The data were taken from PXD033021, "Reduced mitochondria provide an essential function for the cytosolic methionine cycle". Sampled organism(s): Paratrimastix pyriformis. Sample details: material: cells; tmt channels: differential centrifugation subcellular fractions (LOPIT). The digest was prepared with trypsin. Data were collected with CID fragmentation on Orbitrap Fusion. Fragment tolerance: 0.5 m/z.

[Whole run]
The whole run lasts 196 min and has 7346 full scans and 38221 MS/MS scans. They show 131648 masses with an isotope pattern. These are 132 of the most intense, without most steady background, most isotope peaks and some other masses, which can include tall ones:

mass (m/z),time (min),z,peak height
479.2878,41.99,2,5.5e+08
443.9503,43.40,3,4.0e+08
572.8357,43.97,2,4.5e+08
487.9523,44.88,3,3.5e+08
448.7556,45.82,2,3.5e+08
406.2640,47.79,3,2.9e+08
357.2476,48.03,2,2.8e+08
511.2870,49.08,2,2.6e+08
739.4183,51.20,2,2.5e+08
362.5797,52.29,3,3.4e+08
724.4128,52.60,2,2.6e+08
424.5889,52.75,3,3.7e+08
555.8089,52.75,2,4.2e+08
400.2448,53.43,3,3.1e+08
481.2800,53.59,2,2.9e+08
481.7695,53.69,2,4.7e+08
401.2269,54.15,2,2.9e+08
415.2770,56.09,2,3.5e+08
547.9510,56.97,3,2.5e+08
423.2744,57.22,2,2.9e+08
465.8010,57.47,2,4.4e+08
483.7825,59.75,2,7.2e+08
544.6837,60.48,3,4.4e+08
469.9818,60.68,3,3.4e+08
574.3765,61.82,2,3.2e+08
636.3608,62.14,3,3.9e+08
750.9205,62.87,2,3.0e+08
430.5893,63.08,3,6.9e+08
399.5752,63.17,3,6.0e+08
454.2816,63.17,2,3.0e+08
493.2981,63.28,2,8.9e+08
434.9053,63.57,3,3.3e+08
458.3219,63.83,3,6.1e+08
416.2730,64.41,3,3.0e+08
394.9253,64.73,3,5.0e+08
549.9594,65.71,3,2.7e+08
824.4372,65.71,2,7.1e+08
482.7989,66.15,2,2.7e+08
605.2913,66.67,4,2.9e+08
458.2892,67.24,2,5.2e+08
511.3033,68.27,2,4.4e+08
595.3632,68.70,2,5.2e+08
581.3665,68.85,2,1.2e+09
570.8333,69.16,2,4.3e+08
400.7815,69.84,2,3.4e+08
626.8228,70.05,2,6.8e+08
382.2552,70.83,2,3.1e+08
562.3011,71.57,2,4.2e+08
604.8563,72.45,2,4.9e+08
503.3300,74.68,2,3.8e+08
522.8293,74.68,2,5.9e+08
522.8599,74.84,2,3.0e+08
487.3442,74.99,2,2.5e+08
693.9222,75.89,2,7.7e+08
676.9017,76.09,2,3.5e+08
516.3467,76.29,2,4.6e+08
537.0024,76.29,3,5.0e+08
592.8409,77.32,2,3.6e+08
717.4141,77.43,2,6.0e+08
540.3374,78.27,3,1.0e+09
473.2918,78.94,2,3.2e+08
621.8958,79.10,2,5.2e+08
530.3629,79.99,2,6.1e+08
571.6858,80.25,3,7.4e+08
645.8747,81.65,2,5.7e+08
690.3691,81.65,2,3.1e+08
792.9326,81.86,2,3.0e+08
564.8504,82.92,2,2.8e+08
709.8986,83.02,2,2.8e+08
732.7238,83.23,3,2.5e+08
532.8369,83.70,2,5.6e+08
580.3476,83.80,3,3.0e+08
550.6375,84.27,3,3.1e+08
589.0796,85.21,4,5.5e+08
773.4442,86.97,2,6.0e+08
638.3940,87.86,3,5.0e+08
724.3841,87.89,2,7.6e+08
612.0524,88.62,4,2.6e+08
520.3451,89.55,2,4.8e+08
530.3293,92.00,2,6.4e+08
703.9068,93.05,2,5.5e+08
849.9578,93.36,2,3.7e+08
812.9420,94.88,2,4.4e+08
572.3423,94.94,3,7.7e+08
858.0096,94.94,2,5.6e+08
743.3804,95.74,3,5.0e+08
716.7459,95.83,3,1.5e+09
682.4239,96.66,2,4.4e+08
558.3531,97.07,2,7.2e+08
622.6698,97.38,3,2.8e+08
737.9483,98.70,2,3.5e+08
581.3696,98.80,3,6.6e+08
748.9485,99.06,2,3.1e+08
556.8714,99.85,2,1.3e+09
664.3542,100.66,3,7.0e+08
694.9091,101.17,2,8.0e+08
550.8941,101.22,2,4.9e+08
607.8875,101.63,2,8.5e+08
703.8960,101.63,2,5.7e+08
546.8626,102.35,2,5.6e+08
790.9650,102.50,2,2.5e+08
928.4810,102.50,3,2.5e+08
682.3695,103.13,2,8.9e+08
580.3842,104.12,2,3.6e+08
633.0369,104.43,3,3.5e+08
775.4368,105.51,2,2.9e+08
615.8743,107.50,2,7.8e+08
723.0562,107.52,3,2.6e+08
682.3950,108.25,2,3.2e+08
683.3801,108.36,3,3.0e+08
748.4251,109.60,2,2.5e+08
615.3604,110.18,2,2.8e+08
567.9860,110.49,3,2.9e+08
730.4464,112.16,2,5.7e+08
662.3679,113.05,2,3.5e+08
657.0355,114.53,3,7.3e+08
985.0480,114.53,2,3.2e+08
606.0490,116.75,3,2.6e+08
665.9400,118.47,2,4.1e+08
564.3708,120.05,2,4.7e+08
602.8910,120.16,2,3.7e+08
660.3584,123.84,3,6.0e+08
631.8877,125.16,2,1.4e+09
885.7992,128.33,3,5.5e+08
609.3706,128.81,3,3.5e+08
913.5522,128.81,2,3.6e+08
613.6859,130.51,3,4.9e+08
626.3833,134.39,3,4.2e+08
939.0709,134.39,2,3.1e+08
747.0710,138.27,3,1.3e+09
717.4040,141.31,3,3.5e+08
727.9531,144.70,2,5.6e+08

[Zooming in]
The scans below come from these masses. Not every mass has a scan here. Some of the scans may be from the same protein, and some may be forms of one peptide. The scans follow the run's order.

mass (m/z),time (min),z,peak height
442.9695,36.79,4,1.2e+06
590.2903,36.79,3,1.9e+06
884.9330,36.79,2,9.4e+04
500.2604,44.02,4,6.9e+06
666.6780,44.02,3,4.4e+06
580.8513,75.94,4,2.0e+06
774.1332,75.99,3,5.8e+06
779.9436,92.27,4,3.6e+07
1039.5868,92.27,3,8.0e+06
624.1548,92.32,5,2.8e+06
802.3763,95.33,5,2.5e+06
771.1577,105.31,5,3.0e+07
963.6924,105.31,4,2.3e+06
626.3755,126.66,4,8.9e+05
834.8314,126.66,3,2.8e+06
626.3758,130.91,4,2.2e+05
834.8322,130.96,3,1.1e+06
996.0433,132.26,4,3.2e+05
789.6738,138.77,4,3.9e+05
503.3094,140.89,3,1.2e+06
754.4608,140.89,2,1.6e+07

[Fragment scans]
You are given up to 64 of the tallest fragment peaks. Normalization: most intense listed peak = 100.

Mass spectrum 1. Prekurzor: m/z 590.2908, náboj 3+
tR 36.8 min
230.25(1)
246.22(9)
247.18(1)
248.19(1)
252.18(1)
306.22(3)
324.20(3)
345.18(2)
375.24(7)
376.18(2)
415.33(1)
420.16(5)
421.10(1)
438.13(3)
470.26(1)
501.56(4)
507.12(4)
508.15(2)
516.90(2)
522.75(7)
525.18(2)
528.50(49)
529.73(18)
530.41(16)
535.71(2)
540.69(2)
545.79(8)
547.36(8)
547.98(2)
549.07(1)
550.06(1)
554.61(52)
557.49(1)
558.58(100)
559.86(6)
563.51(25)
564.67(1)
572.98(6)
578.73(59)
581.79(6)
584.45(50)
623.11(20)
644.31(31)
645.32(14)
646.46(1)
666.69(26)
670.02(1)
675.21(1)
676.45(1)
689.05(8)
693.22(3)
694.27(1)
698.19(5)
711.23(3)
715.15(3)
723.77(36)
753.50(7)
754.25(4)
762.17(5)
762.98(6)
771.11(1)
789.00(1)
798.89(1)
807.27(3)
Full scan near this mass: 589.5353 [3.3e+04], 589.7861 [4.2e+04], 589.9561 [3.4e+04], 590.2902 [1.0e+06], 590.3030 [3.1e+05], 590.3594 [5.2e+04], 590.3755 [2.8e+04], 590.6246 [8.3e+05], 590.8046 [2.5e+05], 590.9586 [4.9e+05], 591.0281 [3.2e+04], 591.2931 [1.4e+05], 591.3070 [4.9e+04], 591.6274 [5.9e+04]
Best candidate: EGHNSWGK[+229.1629]PGDEAR (confidence 0.99)
From: Hyaluronan/mRNA-binding protein domain-containing protein (PAPYR_10430, A0ABQ8U5Z8)
Peak identities: 246.22 [y2], 375.24 [y3], 547.36 [y5], 644.31 [y6], 501.56 [y7++], 623.11 [y9++], 666.69 [y10++], 723.77 [y11++], 528.50 [y12+++], 324.20 [b3], 438.13 [b4], 525.18 [b5], 711.23 [b6], 563.51 [b8++], 306.22 [b3-H2O], 420.16 [b4-H2O], 693.22 [b6-H2O], 554.61 [b8-H2O++], 584.45 [parent-H2O+++], 376.18 [y3 M+1], 421.10 [b4-H2O M+1], 645.32 [y6 M+1], 694.27 [b6-H2O M+1]

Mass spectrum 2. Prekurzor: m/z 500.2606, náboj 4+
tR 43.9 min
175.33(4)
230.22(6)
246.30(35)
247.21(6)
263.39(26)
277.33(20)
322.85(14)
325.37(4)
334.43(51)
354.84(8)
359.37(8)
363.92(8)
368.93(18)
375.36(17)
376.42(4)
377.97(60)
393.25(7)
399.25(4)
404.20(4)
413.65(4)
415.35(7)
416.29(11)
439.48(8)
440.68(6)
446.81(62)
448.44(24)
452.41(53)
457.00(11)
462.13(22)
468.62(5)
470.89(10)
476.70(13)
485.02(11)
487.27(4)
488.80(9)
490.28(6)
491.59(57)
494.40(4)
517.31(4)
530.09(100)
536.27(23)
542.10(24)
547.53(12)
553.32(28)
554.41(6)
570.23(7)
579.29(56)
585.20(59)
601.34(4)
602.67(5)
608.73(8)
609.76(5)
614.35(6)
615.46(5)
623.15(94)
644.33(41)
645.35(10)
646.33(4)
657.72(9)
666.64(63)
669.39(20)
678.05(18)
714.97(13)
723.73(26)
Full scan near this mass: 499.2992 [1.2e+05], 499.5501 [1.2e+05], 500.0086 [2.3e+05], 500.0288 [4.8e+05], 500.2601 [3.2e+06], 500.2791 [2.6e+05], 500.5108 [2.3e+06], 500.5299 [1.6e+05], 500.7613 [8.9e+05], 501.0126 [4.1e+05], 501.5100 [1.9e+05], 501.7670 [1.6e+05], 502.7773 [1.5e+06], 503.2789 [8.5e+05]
Relative to scan 1, the neutral mass is about 229.16 Da heavier. Recurring here: scan 1's y2, y3, y6, y9++, y10++ and y11++. Moved by the same mass, divided by the ion's charge: that scan's b3 to 553.32, b8++ to 678.05.
Best candidate: [+229.1629]-EGHNSWGK[+229.1629]PGDEAR (confidence 0.99)
From: Hyaluronan/mRNA-binding protein domain-containing protein (PAPYR_10430, A0ABQ8U5Z8)
Peak identities: 175.33 [y1], 246.30 [y2], 375.36 [y3], 490.28 [y4], 644.33 [y6], 322.85 [y6++], 530.09 [y8++], 623.15 [y9++], 666.64 [y10++], 723.73 [y11++], 359.37 [b1], 416.29 [b2], 553.32 [b3], 277.33 [b3++], 334.43 [b4++], 377.97 [b5++], 470.89 [b6++], 678.05 [b8++], 452.41 [b8+++], 585.20 [b12+++], 547.53 [y13+++ or y5], 376.42 [y3 M+1], 554.41 [b3 M+1], 645.35 [y6 M+1]

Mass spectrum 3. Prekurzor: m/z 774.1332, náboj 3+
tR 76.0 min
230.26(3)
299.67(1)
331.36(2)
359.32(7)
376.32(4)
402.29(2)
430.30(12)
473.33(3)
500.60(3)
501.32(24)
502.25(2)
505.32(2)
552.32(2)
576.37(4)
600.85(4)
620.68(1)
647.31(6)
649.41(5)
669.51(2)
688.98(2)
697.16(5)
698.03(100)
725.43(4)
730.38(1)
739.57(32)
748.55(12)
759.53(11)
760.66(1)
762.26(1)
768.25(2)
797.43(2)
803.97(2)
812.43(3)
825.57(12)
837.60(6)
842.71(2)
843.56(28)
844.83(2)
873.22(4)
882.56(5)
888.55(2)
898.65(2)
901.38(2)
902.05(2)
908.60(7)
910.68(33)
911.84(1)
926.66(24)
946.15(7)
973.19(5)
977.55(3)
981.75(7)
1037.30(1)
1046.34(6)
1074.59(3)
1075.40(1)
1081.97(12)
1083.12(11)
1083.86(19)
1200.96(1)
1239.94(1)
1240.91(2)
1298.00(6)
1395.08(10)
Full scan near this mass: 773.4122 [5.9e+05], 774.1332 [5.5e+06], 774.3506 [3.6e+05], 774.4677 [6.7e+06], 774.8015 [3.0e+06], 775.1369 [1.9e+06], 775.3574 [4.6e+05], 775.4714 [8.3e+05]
Best candidate: [+229.1629]-EAAPVQTPPK[+229.1629]PVAAEK[+229.1629] (confidence 0.99)
From: Hyaluronan/mRNA-binding protein domain-containing protein (PAPYR_10430, A0ABQ8U5Z8)
Peak identities: 376.32 [y1], 505.32 [y2], 576.37 [y3], 647.31 [y4], 843.56 [y6], 1298.00 [y8], 1395.08 [y9], 698.03 [y9++], 748.55 [y10++], 812.43 [y11++], 910.68 [y13++], 946.15 [y14++], 981.75 [y15++], 430.30 [b2], 501.32 [b3], 825.57 [b6], 926.66 [b7], 739.57 [b10++], 837.60 [b12++], 873.22 [b13++], 331.36 [a1], 473.33 [a3], 502.25 [b3 M+1]

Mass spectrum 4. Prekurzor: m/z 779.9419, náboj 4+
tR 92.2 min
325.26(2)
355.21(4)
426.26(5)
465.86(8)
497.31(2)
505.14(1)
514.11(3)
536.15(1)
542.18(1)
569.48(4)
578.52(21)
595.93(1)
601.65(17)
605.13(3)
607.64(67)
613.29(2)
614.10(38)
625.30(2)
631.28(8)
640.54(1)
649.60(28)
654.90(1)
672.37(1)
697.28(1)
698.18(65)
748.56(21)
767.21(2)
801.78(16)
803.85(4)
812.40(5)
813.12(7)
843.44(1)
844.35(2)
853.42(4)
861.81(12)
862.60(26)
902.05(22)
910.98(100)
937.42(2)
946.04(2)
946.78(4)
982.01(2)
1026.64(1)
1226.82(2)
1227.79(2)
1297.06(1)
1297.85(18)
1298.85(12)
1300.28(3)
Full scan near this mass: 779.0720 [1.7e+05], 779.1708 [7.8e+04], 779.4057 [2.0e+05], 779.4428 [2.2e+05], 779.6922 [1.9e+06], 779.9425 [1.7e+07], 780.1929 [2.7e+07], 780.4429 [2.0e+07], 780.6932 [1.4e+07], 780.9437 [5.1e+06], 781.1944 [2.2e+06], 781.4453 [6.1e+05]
Relative to scan 3, the neutral mass is about 796.36 Da heavier. Shared peaks include scan 3's y10++, y14++ and y15++. Shifted by that mass: scan 3's b2 to 1226.82 (b9 here).
Best candidate: [+229.1629]-LAEEEPQEAAPVQTPPK[+229.1629]PVAAEK[+229.1629] (confidence 0.99)
From: Hyaluronan/mRNA-binding protein domain-containing protein (PAPYR_10430, A0ABQ8U5Z8)
Peak identities: 748.56 [y10++], 607.64 [y13+++], 946.04 [y14++], 631.28 [y14+++], 982.01 [y15++], 801.78 [b5], 514.11 [b7++], 578.52 [b8++], 1226.82 [b9], 614.10 [b9++], 803.85 [y11-H2O++], 649.60 [y8++ or b10++], 698.18 [b11++ or y16+++], 861.81 [b14++ or y12++], 1297.85 [b10 or y8], 1227.79 [b9 M+1]

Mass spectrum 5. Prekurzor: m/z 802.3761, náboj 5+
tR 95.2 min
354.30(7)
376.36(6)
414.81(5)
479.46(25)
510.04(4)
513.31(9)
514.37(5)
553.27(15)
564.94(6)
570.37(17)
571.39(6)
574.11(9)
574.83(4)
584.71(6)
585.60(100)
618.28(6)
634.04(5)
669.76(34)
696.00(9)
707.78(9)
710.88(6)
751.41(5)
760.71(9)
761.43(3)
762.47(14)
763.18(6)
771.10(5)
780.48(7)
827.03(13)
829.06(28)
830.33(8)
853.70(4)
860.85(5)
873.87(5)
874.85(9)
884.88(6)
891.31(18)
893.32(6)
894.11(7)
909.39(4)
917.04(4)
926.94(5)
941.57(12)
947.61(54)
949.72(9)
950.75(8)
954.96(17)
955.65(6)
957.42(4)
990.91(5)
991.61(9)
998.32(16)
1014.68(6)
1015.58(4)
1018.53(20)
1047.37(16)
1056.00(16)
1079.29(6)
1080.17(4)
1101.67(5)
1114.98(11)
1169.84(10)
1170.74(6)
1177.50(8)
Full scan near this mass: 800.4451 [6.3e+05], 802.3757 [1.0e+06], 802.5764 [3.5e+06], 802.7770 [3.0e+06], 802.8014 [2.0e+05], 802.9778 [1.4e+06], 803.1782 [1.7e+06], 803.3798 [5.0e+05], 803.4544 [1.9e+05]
Best candidate: [+229.1629]-RAGEGQEPDPAWEQAEELEHEEDEFYHGHK[+229.1629] (confidence 0.99)
From: Hyaluronan/mRNA-binding protein domain-containing protein (PAPYR_10430, A0ABQ8U5Z8)
Peak identities: 376.36 [y1], 513.31 [y2], 570.37 [y3], 574.11 [y7++], 696.00 [y9++], 760.71 [y10++], 1079.29 [y15++], 1114.98 [y16++], 479.46 [b7++], 585.60 [b9++], 669.76 [b11++], 762.47 [b12++], 827.03 [b13++], 954.96 [b23+++], 891.31 [b14++ or y19+++], 1169.84 [b9 or y17-H2O++], 571.39 [y3 M+1]

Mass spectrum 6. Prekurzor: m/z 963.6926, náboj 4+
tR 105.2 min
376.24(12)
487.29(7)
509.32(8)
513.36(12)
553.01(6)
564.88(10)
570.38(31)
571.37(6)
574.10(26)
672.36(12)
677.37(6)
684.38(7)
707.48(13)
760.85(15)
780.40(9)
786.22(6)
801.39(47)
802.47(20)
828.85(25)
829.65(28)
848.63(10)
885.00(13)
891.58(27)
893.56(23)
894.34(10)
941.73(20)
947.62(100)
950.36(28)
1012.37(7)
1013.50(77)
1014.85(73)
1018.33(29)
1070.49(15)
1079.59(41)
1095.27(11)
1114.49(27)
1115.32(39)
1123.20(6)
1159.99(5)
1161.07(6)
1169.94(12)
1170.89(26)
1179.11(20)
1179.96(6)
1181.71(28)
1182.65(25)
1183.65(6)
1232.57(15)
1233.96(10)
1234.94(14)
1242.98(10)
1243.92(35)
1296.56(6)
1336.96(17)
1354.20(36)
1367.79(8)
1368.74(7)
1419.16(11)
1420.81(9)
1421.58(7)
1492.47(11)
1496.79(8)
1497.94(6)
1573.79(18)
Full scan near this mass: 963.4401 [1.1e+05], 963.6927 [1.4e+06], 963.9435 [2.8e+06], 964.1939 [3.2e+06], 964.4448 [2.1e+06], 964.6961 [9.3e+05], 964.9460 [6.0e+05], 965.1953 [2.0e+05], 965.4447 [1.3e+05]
Relative to scan 5, this peptide measures about 156.10 Da lighter. The peaks in common include scan 5's y1, y2, y3, y7++ and y16++. Shifted by that mass, divided by the ion's charge: scan 5's b12++ to 684.38 (b11++ here).
Best candidate: [+229.1629]-AGEGQEPDPAWEQAEELEHEEDEFYHGHK[+229.1629] (confidence 0.99)
From: Hyaluronan/mRNA-binding protein domain-containing protein (PAPYR_10430, A0ABQ8U5Z8)
Peak identities: 376.24 [y1], 513.36 [y2], 570.38 [y3], 707.48 [y4], 509.32 [y6++], 574.10 [y7++], 893.56 [y12++], 1014.85 [y14++], 1114.49 [y16++], 786.22 [y17+++], 1242.98 [y18++], 487.29 [b3], 672.36 [b5], 801.39 [b6], 1013.50 [b8], 1181.71 [b10], 1367.79 [b11], 684.38 [b11++], 1496.79 [b12], 848.63 [b14++], 1296.56 [b21++], 571.37 [y3 M+1], 802.47 [b6 M+1], 1182.65 [b10 M+1], 1368.74 [b11 M+1], 1497.94 [b12 M+1]

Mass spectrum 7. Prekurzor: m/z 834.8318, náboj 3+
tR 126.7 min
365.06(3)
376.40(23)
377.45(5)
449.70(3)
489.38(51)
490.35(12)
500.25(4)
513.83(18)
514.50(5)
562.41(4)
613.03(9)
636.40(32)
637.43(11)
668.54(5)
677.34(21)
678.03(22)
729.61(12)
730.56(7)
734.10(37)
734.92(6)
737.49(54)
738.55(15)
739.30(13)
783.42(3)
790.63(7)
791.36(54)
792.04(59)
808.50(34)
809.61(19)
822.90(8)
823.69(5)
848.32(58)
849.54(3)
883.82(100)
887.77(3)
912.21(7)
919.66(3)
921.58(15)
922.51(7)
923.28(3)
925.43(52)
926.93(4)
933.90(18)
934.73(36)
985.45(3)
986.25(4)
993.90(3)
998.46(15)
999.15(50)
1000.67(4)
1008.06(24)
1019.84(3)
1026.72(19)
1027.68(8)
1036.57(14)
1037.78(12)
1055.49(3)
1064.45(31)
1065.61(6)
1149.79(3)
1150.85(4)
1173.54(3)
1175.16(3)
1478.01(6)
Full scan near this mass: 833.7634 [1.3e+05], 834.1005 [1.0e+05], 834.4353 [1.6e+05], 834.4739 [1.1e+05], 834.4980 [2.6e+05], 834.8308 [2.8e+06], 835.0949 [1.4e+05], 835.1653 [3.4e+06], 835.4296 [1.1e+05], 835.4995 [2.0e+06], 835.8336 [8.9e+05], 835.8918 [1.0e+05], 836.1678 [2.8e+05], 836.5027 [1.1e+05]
Best candidate: [+229.1629]-K[+229.1629]AAPAEPTELDLATFLK[+229.1629] (confidence 0.99)
From: Hyaluronan/mRNA-binding protein domain-containing protein (PAPYR_10430, A0ABQ8U5Z8)
Peak identities: 376.40 [y1], 489.38 [y2], 636.40 [y3], 737.49 [y4], 808.50 [y5], 921.58 [y6], 1036.57 [y7], 1149.79 [y8], 887.77 [y14++], 729.61 [b3], 1026.72 [b6], 513.83 [b6++], 562.41 [b7++], 613.03 [b8++], 677.34 [b9++], 734.10 [b10++], 791.36 [b11++], 848.32 [b12++], 883.82 [b13++], 933.90 [b14++], 1008.06 [b15++], 1064.45 [b16++], 668.54 [b9-H2O++], 377.45 [y1 M+1], 490.35 [y2 M+1], 637.43 [y3 M+1], 730.56 [b3 M+1], 738.55 [y4 M+1], 809.61 [y5 M+1], 922.51 [y6 M+1], 1027.68 [b6 M+1]

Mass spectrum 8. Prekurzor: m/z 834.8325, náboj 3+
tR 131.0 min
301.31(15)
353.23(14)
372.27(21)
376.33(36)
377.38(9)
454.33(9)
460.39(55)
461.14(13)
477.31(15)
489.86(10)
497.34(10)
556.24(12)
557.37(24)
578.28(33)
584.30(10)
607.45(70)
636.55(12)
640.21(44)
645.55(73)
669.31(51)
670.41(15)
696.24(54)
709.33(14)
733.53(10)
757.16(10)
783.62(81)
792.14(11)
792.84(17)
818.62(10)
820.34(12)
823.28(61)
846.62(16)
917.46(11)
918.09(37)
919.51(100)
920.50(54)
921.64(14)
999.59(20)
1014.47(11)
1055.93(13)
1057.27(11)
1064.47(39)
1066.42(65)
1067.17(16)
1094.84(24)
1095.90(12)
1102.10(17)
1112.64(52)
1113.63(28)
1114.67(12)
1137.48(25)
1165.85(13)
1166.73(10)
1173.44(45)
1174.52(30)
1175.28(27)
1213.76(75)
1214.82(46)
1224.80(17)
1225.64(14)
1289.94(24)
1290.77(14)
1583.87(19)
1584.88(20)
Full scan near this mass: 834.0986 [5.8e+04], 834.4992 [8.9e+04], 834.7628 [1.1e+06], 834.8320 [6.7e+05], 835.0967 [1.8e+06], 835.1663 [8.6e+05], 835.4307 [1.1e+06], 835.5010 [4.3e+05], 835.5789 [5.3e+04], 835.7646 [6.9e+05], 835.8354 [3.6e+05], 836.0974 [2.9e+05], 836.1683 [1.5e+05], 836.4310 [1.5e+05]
Best candidate: [+229.1629]-AAPAEPTELDLATFLK[+229.1629]K[+229.1629] (confidence 0.99)
From: Hyaluronan/mRNA-binding protein domain-containing protein (PAPYR_10430, A0ABQ8U5Z8)
Peak identities: 376.33 [y1], 733.53 [y2], 846.62 [y3], 1094.84 [y5], 1165.85 [y6], 640.21 [y7++], 818.62 [y10++], 917.46 [y12++], 1066.42 [y15++], 1102.10 [y16++], 301.31 [b1], 372.27 [b2], 1224.80 [b10], 1064.47 [b16++], 1057.27 [y15-H2O++], 489.86 [b8-H2O++], 696.24 [b12-H2O++], 497.34 [y4++ or y9-H2O+++], 669.31 [b11++ or b5], 377.38 [y1 M+1], 1095.90 [y5 M+1], 1166.73 [y6 M+1], 1225.64 [b10 M+1]

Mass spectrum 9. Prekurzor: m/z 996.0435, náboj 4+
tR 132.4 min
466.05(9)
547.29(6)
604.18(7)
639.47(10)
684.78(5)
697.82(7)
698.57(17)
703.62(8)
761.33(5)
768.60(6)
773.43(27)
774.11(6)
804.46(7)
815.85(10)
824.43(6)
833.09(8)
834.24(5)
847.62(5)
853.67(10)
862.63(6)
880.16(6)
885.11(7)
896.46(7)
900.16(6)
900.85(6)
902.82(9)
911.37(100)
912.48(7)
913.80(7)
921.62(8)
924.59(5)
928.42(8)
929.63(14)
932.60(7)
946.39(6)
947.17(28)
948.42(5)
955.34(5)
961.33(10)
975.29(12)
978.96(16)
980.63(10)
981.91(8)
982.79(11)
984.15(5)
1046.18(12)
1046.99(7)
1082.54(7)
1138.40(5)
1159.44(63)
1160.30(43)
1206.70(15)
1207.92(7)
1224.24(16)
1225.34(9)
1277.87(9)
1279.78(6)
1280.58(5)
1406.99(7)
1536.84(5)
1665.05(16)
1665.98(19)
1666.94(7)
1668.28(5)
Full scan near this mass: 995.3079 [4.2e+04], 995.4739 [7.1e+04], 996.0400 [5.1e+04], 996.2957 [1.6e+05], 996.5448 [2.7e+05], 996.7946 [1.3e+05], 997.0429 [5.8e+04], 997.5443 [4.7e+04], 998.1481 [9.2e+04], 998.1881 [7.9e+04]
Best candidate: [+229.1629]-IGTNMYALLAEEEPQEAAPVQ[+0.9840]TPPK[+229.1629]PVAAEK[+229.1629] (confidence 0.60); or anything else (confidence 0.40)
From: Hyaluronan/mRNA-binding protein domain-containing protein (PAPYR_10430, A0ABQ8U5Z8), if the peptide is right
Peak identities: 862.63 [y12++], 911.37 [y13++], 1159.44 [y18++], 773.43 [y18+++], 1536.84 [y25++], 980.63 [b7], 1206.70 [b9], 1277.87 [b10], 639.47 [b10++], 1406.99 [b11], 1665.05 [b13], 833.09 [b13++], 1668.28 [b27++], 1665.98 [b13 M+1]

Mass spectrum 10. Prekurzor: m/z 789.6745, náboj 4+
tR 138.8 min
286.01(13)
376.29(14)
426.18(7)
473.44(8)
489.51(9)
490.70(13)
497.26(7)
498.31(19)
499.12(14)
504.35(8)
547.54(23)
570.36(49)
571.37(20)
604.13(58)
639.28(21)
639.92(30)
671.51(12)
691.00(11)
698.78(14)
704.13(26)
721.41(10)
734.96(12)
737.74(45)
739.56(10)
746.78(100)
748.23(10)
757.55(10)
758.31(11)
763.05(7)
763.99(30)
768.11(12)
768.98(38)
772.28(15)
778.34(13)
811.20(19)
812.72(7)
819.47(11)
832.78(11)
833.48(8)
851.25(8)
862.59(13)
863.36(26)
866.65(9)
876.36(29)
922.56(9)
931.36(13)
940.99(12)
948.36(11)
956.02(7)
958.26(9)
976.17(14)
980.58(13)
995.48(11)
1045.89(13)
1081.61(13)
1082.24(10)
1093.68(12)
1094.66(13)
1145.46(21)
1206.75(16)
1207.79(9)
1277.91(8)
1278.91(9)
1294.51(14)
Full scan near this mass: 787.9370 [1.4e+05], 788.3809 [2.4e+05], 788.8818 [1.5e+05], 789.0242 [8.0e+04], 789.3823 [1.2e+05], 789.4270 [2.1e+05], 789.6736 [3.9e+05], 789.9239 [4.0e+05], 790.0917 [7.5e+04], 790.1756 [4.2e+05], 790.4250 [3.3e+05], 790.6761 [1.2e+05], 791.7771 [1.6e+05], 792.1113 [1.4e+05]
Best candidate: [+229.1629]-IGTNMYALLAEEEPQEAAPVQTPPK[+229.1629] (confidence 0.90)
From: Hyaluronan/mRNA-binding protein domain-containing protein (PAPYR_10430, A0ABQ8U5Z8)
Peak identities: 376.29 [y1], 473.44 [y2], 570.36 [y3], 286.01 [y3++], 671.51 [y4], 995.48 [y7], 746.78 [y12++], 811.20 [y13++], 980.58 [b7], 1093.68 [b8], 1206.75 [b9], 604.13 [b9++], 1277.91 [b10], 1045.89 [b17++], 737.74 [y12-H2O++], 571.37 [y3 M+1], 1207.79 [b9 M+1]

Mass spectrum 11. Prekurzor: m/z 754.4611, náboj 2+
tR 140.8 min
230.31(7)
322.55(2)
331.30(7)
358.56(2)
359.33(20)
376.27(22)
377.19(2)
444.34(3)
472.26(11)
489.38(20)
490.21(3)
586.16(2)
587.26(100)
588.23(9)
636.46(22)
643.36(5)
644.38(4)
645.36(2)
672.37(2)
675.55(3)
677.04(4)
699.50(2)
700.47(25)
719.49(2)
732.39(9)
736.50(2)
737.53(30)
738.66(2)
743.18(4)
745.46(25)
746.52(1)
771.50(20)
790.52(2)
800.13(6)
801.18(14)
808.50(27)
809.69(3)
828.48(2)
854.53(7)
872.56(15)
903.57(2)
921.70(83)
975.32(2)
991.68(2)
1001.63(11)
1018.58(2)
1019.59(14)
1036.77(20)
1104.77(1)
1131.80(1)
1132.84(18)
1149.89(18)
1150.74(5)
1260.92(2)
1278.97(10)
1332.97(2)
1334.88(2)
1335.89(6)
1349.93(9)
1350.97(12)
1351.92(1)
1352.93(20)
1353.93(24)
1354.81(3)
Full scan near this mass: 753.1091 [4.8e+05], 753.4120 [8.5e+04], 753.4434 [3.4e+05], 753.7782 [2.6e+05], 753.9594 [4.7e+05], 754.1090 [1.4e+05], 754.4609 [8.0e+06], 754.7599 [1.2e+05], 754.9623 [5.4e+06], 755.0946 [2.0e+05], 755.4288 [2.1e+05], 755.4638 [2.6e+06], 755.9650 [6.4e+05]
Compared with scan 7, the neutral mass is about 994.57 Da lighter. The peaks in common include scan 7's y1, y2, y3, y4, y5, y6, y7 and y8.
Best candidate: [+229.1629]-ELDLATFLK[+229.1629] (confidence 0.99)
From: Hyaluronan/mRNA-binding protein domain-containing protein (PAPYR_10430, A0ABQ8U5Z8)
Peak identities: 376.27 [y1], 489.38 [y2], 636.46 [y3], 737.53 [y4], 808.50 [y5], 921.70 [y6], 1036.77 [y7], 1149.89 [y8], 359.33 [b1], 472.26 [b2], 587.26 [b3], 700.47 [b4], 771.50 [b5], 872.56 [b6], 1019.59 [b7], 1132.84 [b8], 719.49 [y4-H2O], 790.52 [y5-H2O], 903.57 [y6-H2O], 854.53 [b6-H2O], 1001.63 [b7-H2O], 331.30 [a1], 444.34 [a2], 991.68 [a7], 745.46 [parent-H2O++], 377.19 [y1 M+1], 490.21 [y2 M+1], 588.23 [b3 M+1], 738.66 [y4 M+1], 809.69 [y5 M+1], 1150.74 [y8 M+1]

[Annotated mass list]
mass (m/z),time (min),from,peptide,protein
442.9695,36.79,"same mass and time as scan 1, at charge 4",EGHNSWGK[+229.1629]PGDEAR,Hyaluronan/mRNA-binding protein domain-containing protein (A0ABQ8U5Z8)
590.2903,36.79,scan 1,EGHNSWGK[+229.1629]PGDEAR,Hyaluronan/mRNA-binding protein domain-containing protein (A0ABQ8U5Z8)
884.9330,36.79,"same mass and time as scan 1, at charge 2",EGHNSWGK[+229.1629]PGDEAR,Hyaluronan/mRNA-binding protein domain-containing protein (A0ABQ8U5Z8)
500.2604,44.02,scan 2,[+229.1629]-EGHNSWGK[+229.1629]PGDEAR,Hyaluronan/mRNA-binding protein domain-containing protein (A0ABQ8U5Z8)
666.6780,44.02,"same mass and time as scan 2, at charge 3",[+229.1629]-EGHNSWGK[+229.1629]PGDEAR,Hyaluronan/mRNA-binding protein domain-containing protein (A0ABQ8U5Z8)
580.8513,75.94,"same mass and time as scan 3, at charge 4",[+229.1629]-EAAPVQTPPK[+229.1629]PVAAEK[+229.1629],Hyaluronan/mRNA-binding protein domain-containing protein (A0ABQ8U5Z8)
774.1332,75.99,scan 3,[+229.1629]-EAAPVQTPPK[+229.1629]PVAAEK[+229.1629],Hyaluronan/mRNA-binding protein domain-containing protein (A0ABQ8U5Z8)
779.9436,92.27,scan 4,[+229.1629]-LAEEEPQEAAPVQTPPK[+229.1629]PVAAEK[+229.1629],Hyaluronan/mRNA-binding protein domain-containing protein (A0ABQ8U5Z8)
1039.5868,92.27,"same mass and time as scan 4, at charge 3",[+229.1629]-LAEEEPQEAAPVQTPPK[+229.1629]PVAAEK[+229.1629],Hyaluronan/mRNA-binding protein domain-containing protein (A0ABQ8U5Z8)
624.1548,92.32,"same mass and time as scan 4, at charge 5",[+229.1629]-LAEEEPQEAAPVQTPPK[+229.1629]PVAAEK[+229.1629],Hyaluronan/mRNA-binding protein domain-containing protein (A0ABQ8U5Z8)
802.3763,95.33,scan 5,[+229.1629]-RAGEGQEPDPAWEQAEELEHEEDEFYHGHK[+229.1629],Hyaluronan/mRNA-binding protein domain-containing protein (A0ABQ8U5Z8)
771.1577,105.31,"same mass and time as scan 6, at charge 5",[+229.1629]-AGEGQEPDPAWEQAEELEHEEDEFYHGHK[+229.1629],Hyaluronan/mRNA-binding protein domain-containing protein (A0ABQ8U5Z8)
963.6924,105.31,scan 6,[+229.1629]-AGEGQEPDPAWEQAEELEHEEDEFYHGHK[+229.1629],Hyaluronan/mRNA-binding protein domain-containing protein (A0ABQ8U5Z8)
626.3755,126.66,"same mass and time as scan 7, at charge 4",[+229.1629]-K[+229.1629]AAPAEPTELDLATFLK[+229.1629],Hyaluronan/mRNA-binding protein domain-containing protein (A0ABQ8U5Z8)
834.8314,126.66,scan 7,[+229.1629]-K[+229.1629]AAPAEPTELDLATFLK[+229.1629],Hyaluronan/mRNA-binding protein domain-containing protein (A0ABQ8U5Z8)
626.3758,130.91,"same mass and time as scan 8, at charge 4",[+229.1629]-AAPAEPTELDLATFLK[+229.1629]K[+229.1629],Hyaluronan/mRNA-binding protein domain-containing protein (A0ABQ8U5Z8)
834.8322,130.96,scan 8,[+229.1629]-AAPAEPTELDLATFLK[+229.1629]K[+229.1629],Hyaluronan/mRNA-binding protein domain-containing protein (A0ABQ8U5Z8)
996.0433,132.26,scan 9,[+229.1629]-IGTNMYALLAEEEPQEAAPVQ[+0.9840]TPPK[+229.1629]PVAAEK[+229.1629] (uncertain),"Hyaluronan/mRNA-binding protein domain-containing protein (A0ABQ8U5Z8), if the peptide is right"
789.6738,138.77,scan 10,[+229.1629]-IGTNMYALLAEEEPQEAAPVQTPPK[+229.1629],Hyaluronan/mRNA-binding protein domain-containing protein (A0ABQ8U5Z8)
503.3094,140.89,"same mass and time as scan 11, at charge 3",[+229.1629]-ELDLATFLK[+229.1629],Hyaluronan/mRNA-binding protein domain-containing protein (A0ABQ8U5Z8)
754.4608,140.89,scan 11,[+229.1629]-ELDLATFLK[+229.1629],Hyaluronan/mRNA-binding protein domain-containing protein (A0ABQ8U5Z8)

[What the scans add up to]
- Scans 1, 2, 3, 4, 5, 6, 7, 8, 10 and 11: 9 peptides of Hyaluronan/mRNA-binding protein domain-containing protein (PAPYR_10430, A0ABQ8U5Z8). These scans cover residues 5-35, 97-110, 131-148 and 163-192 of its 308 residues. Scan 9 may belong here too.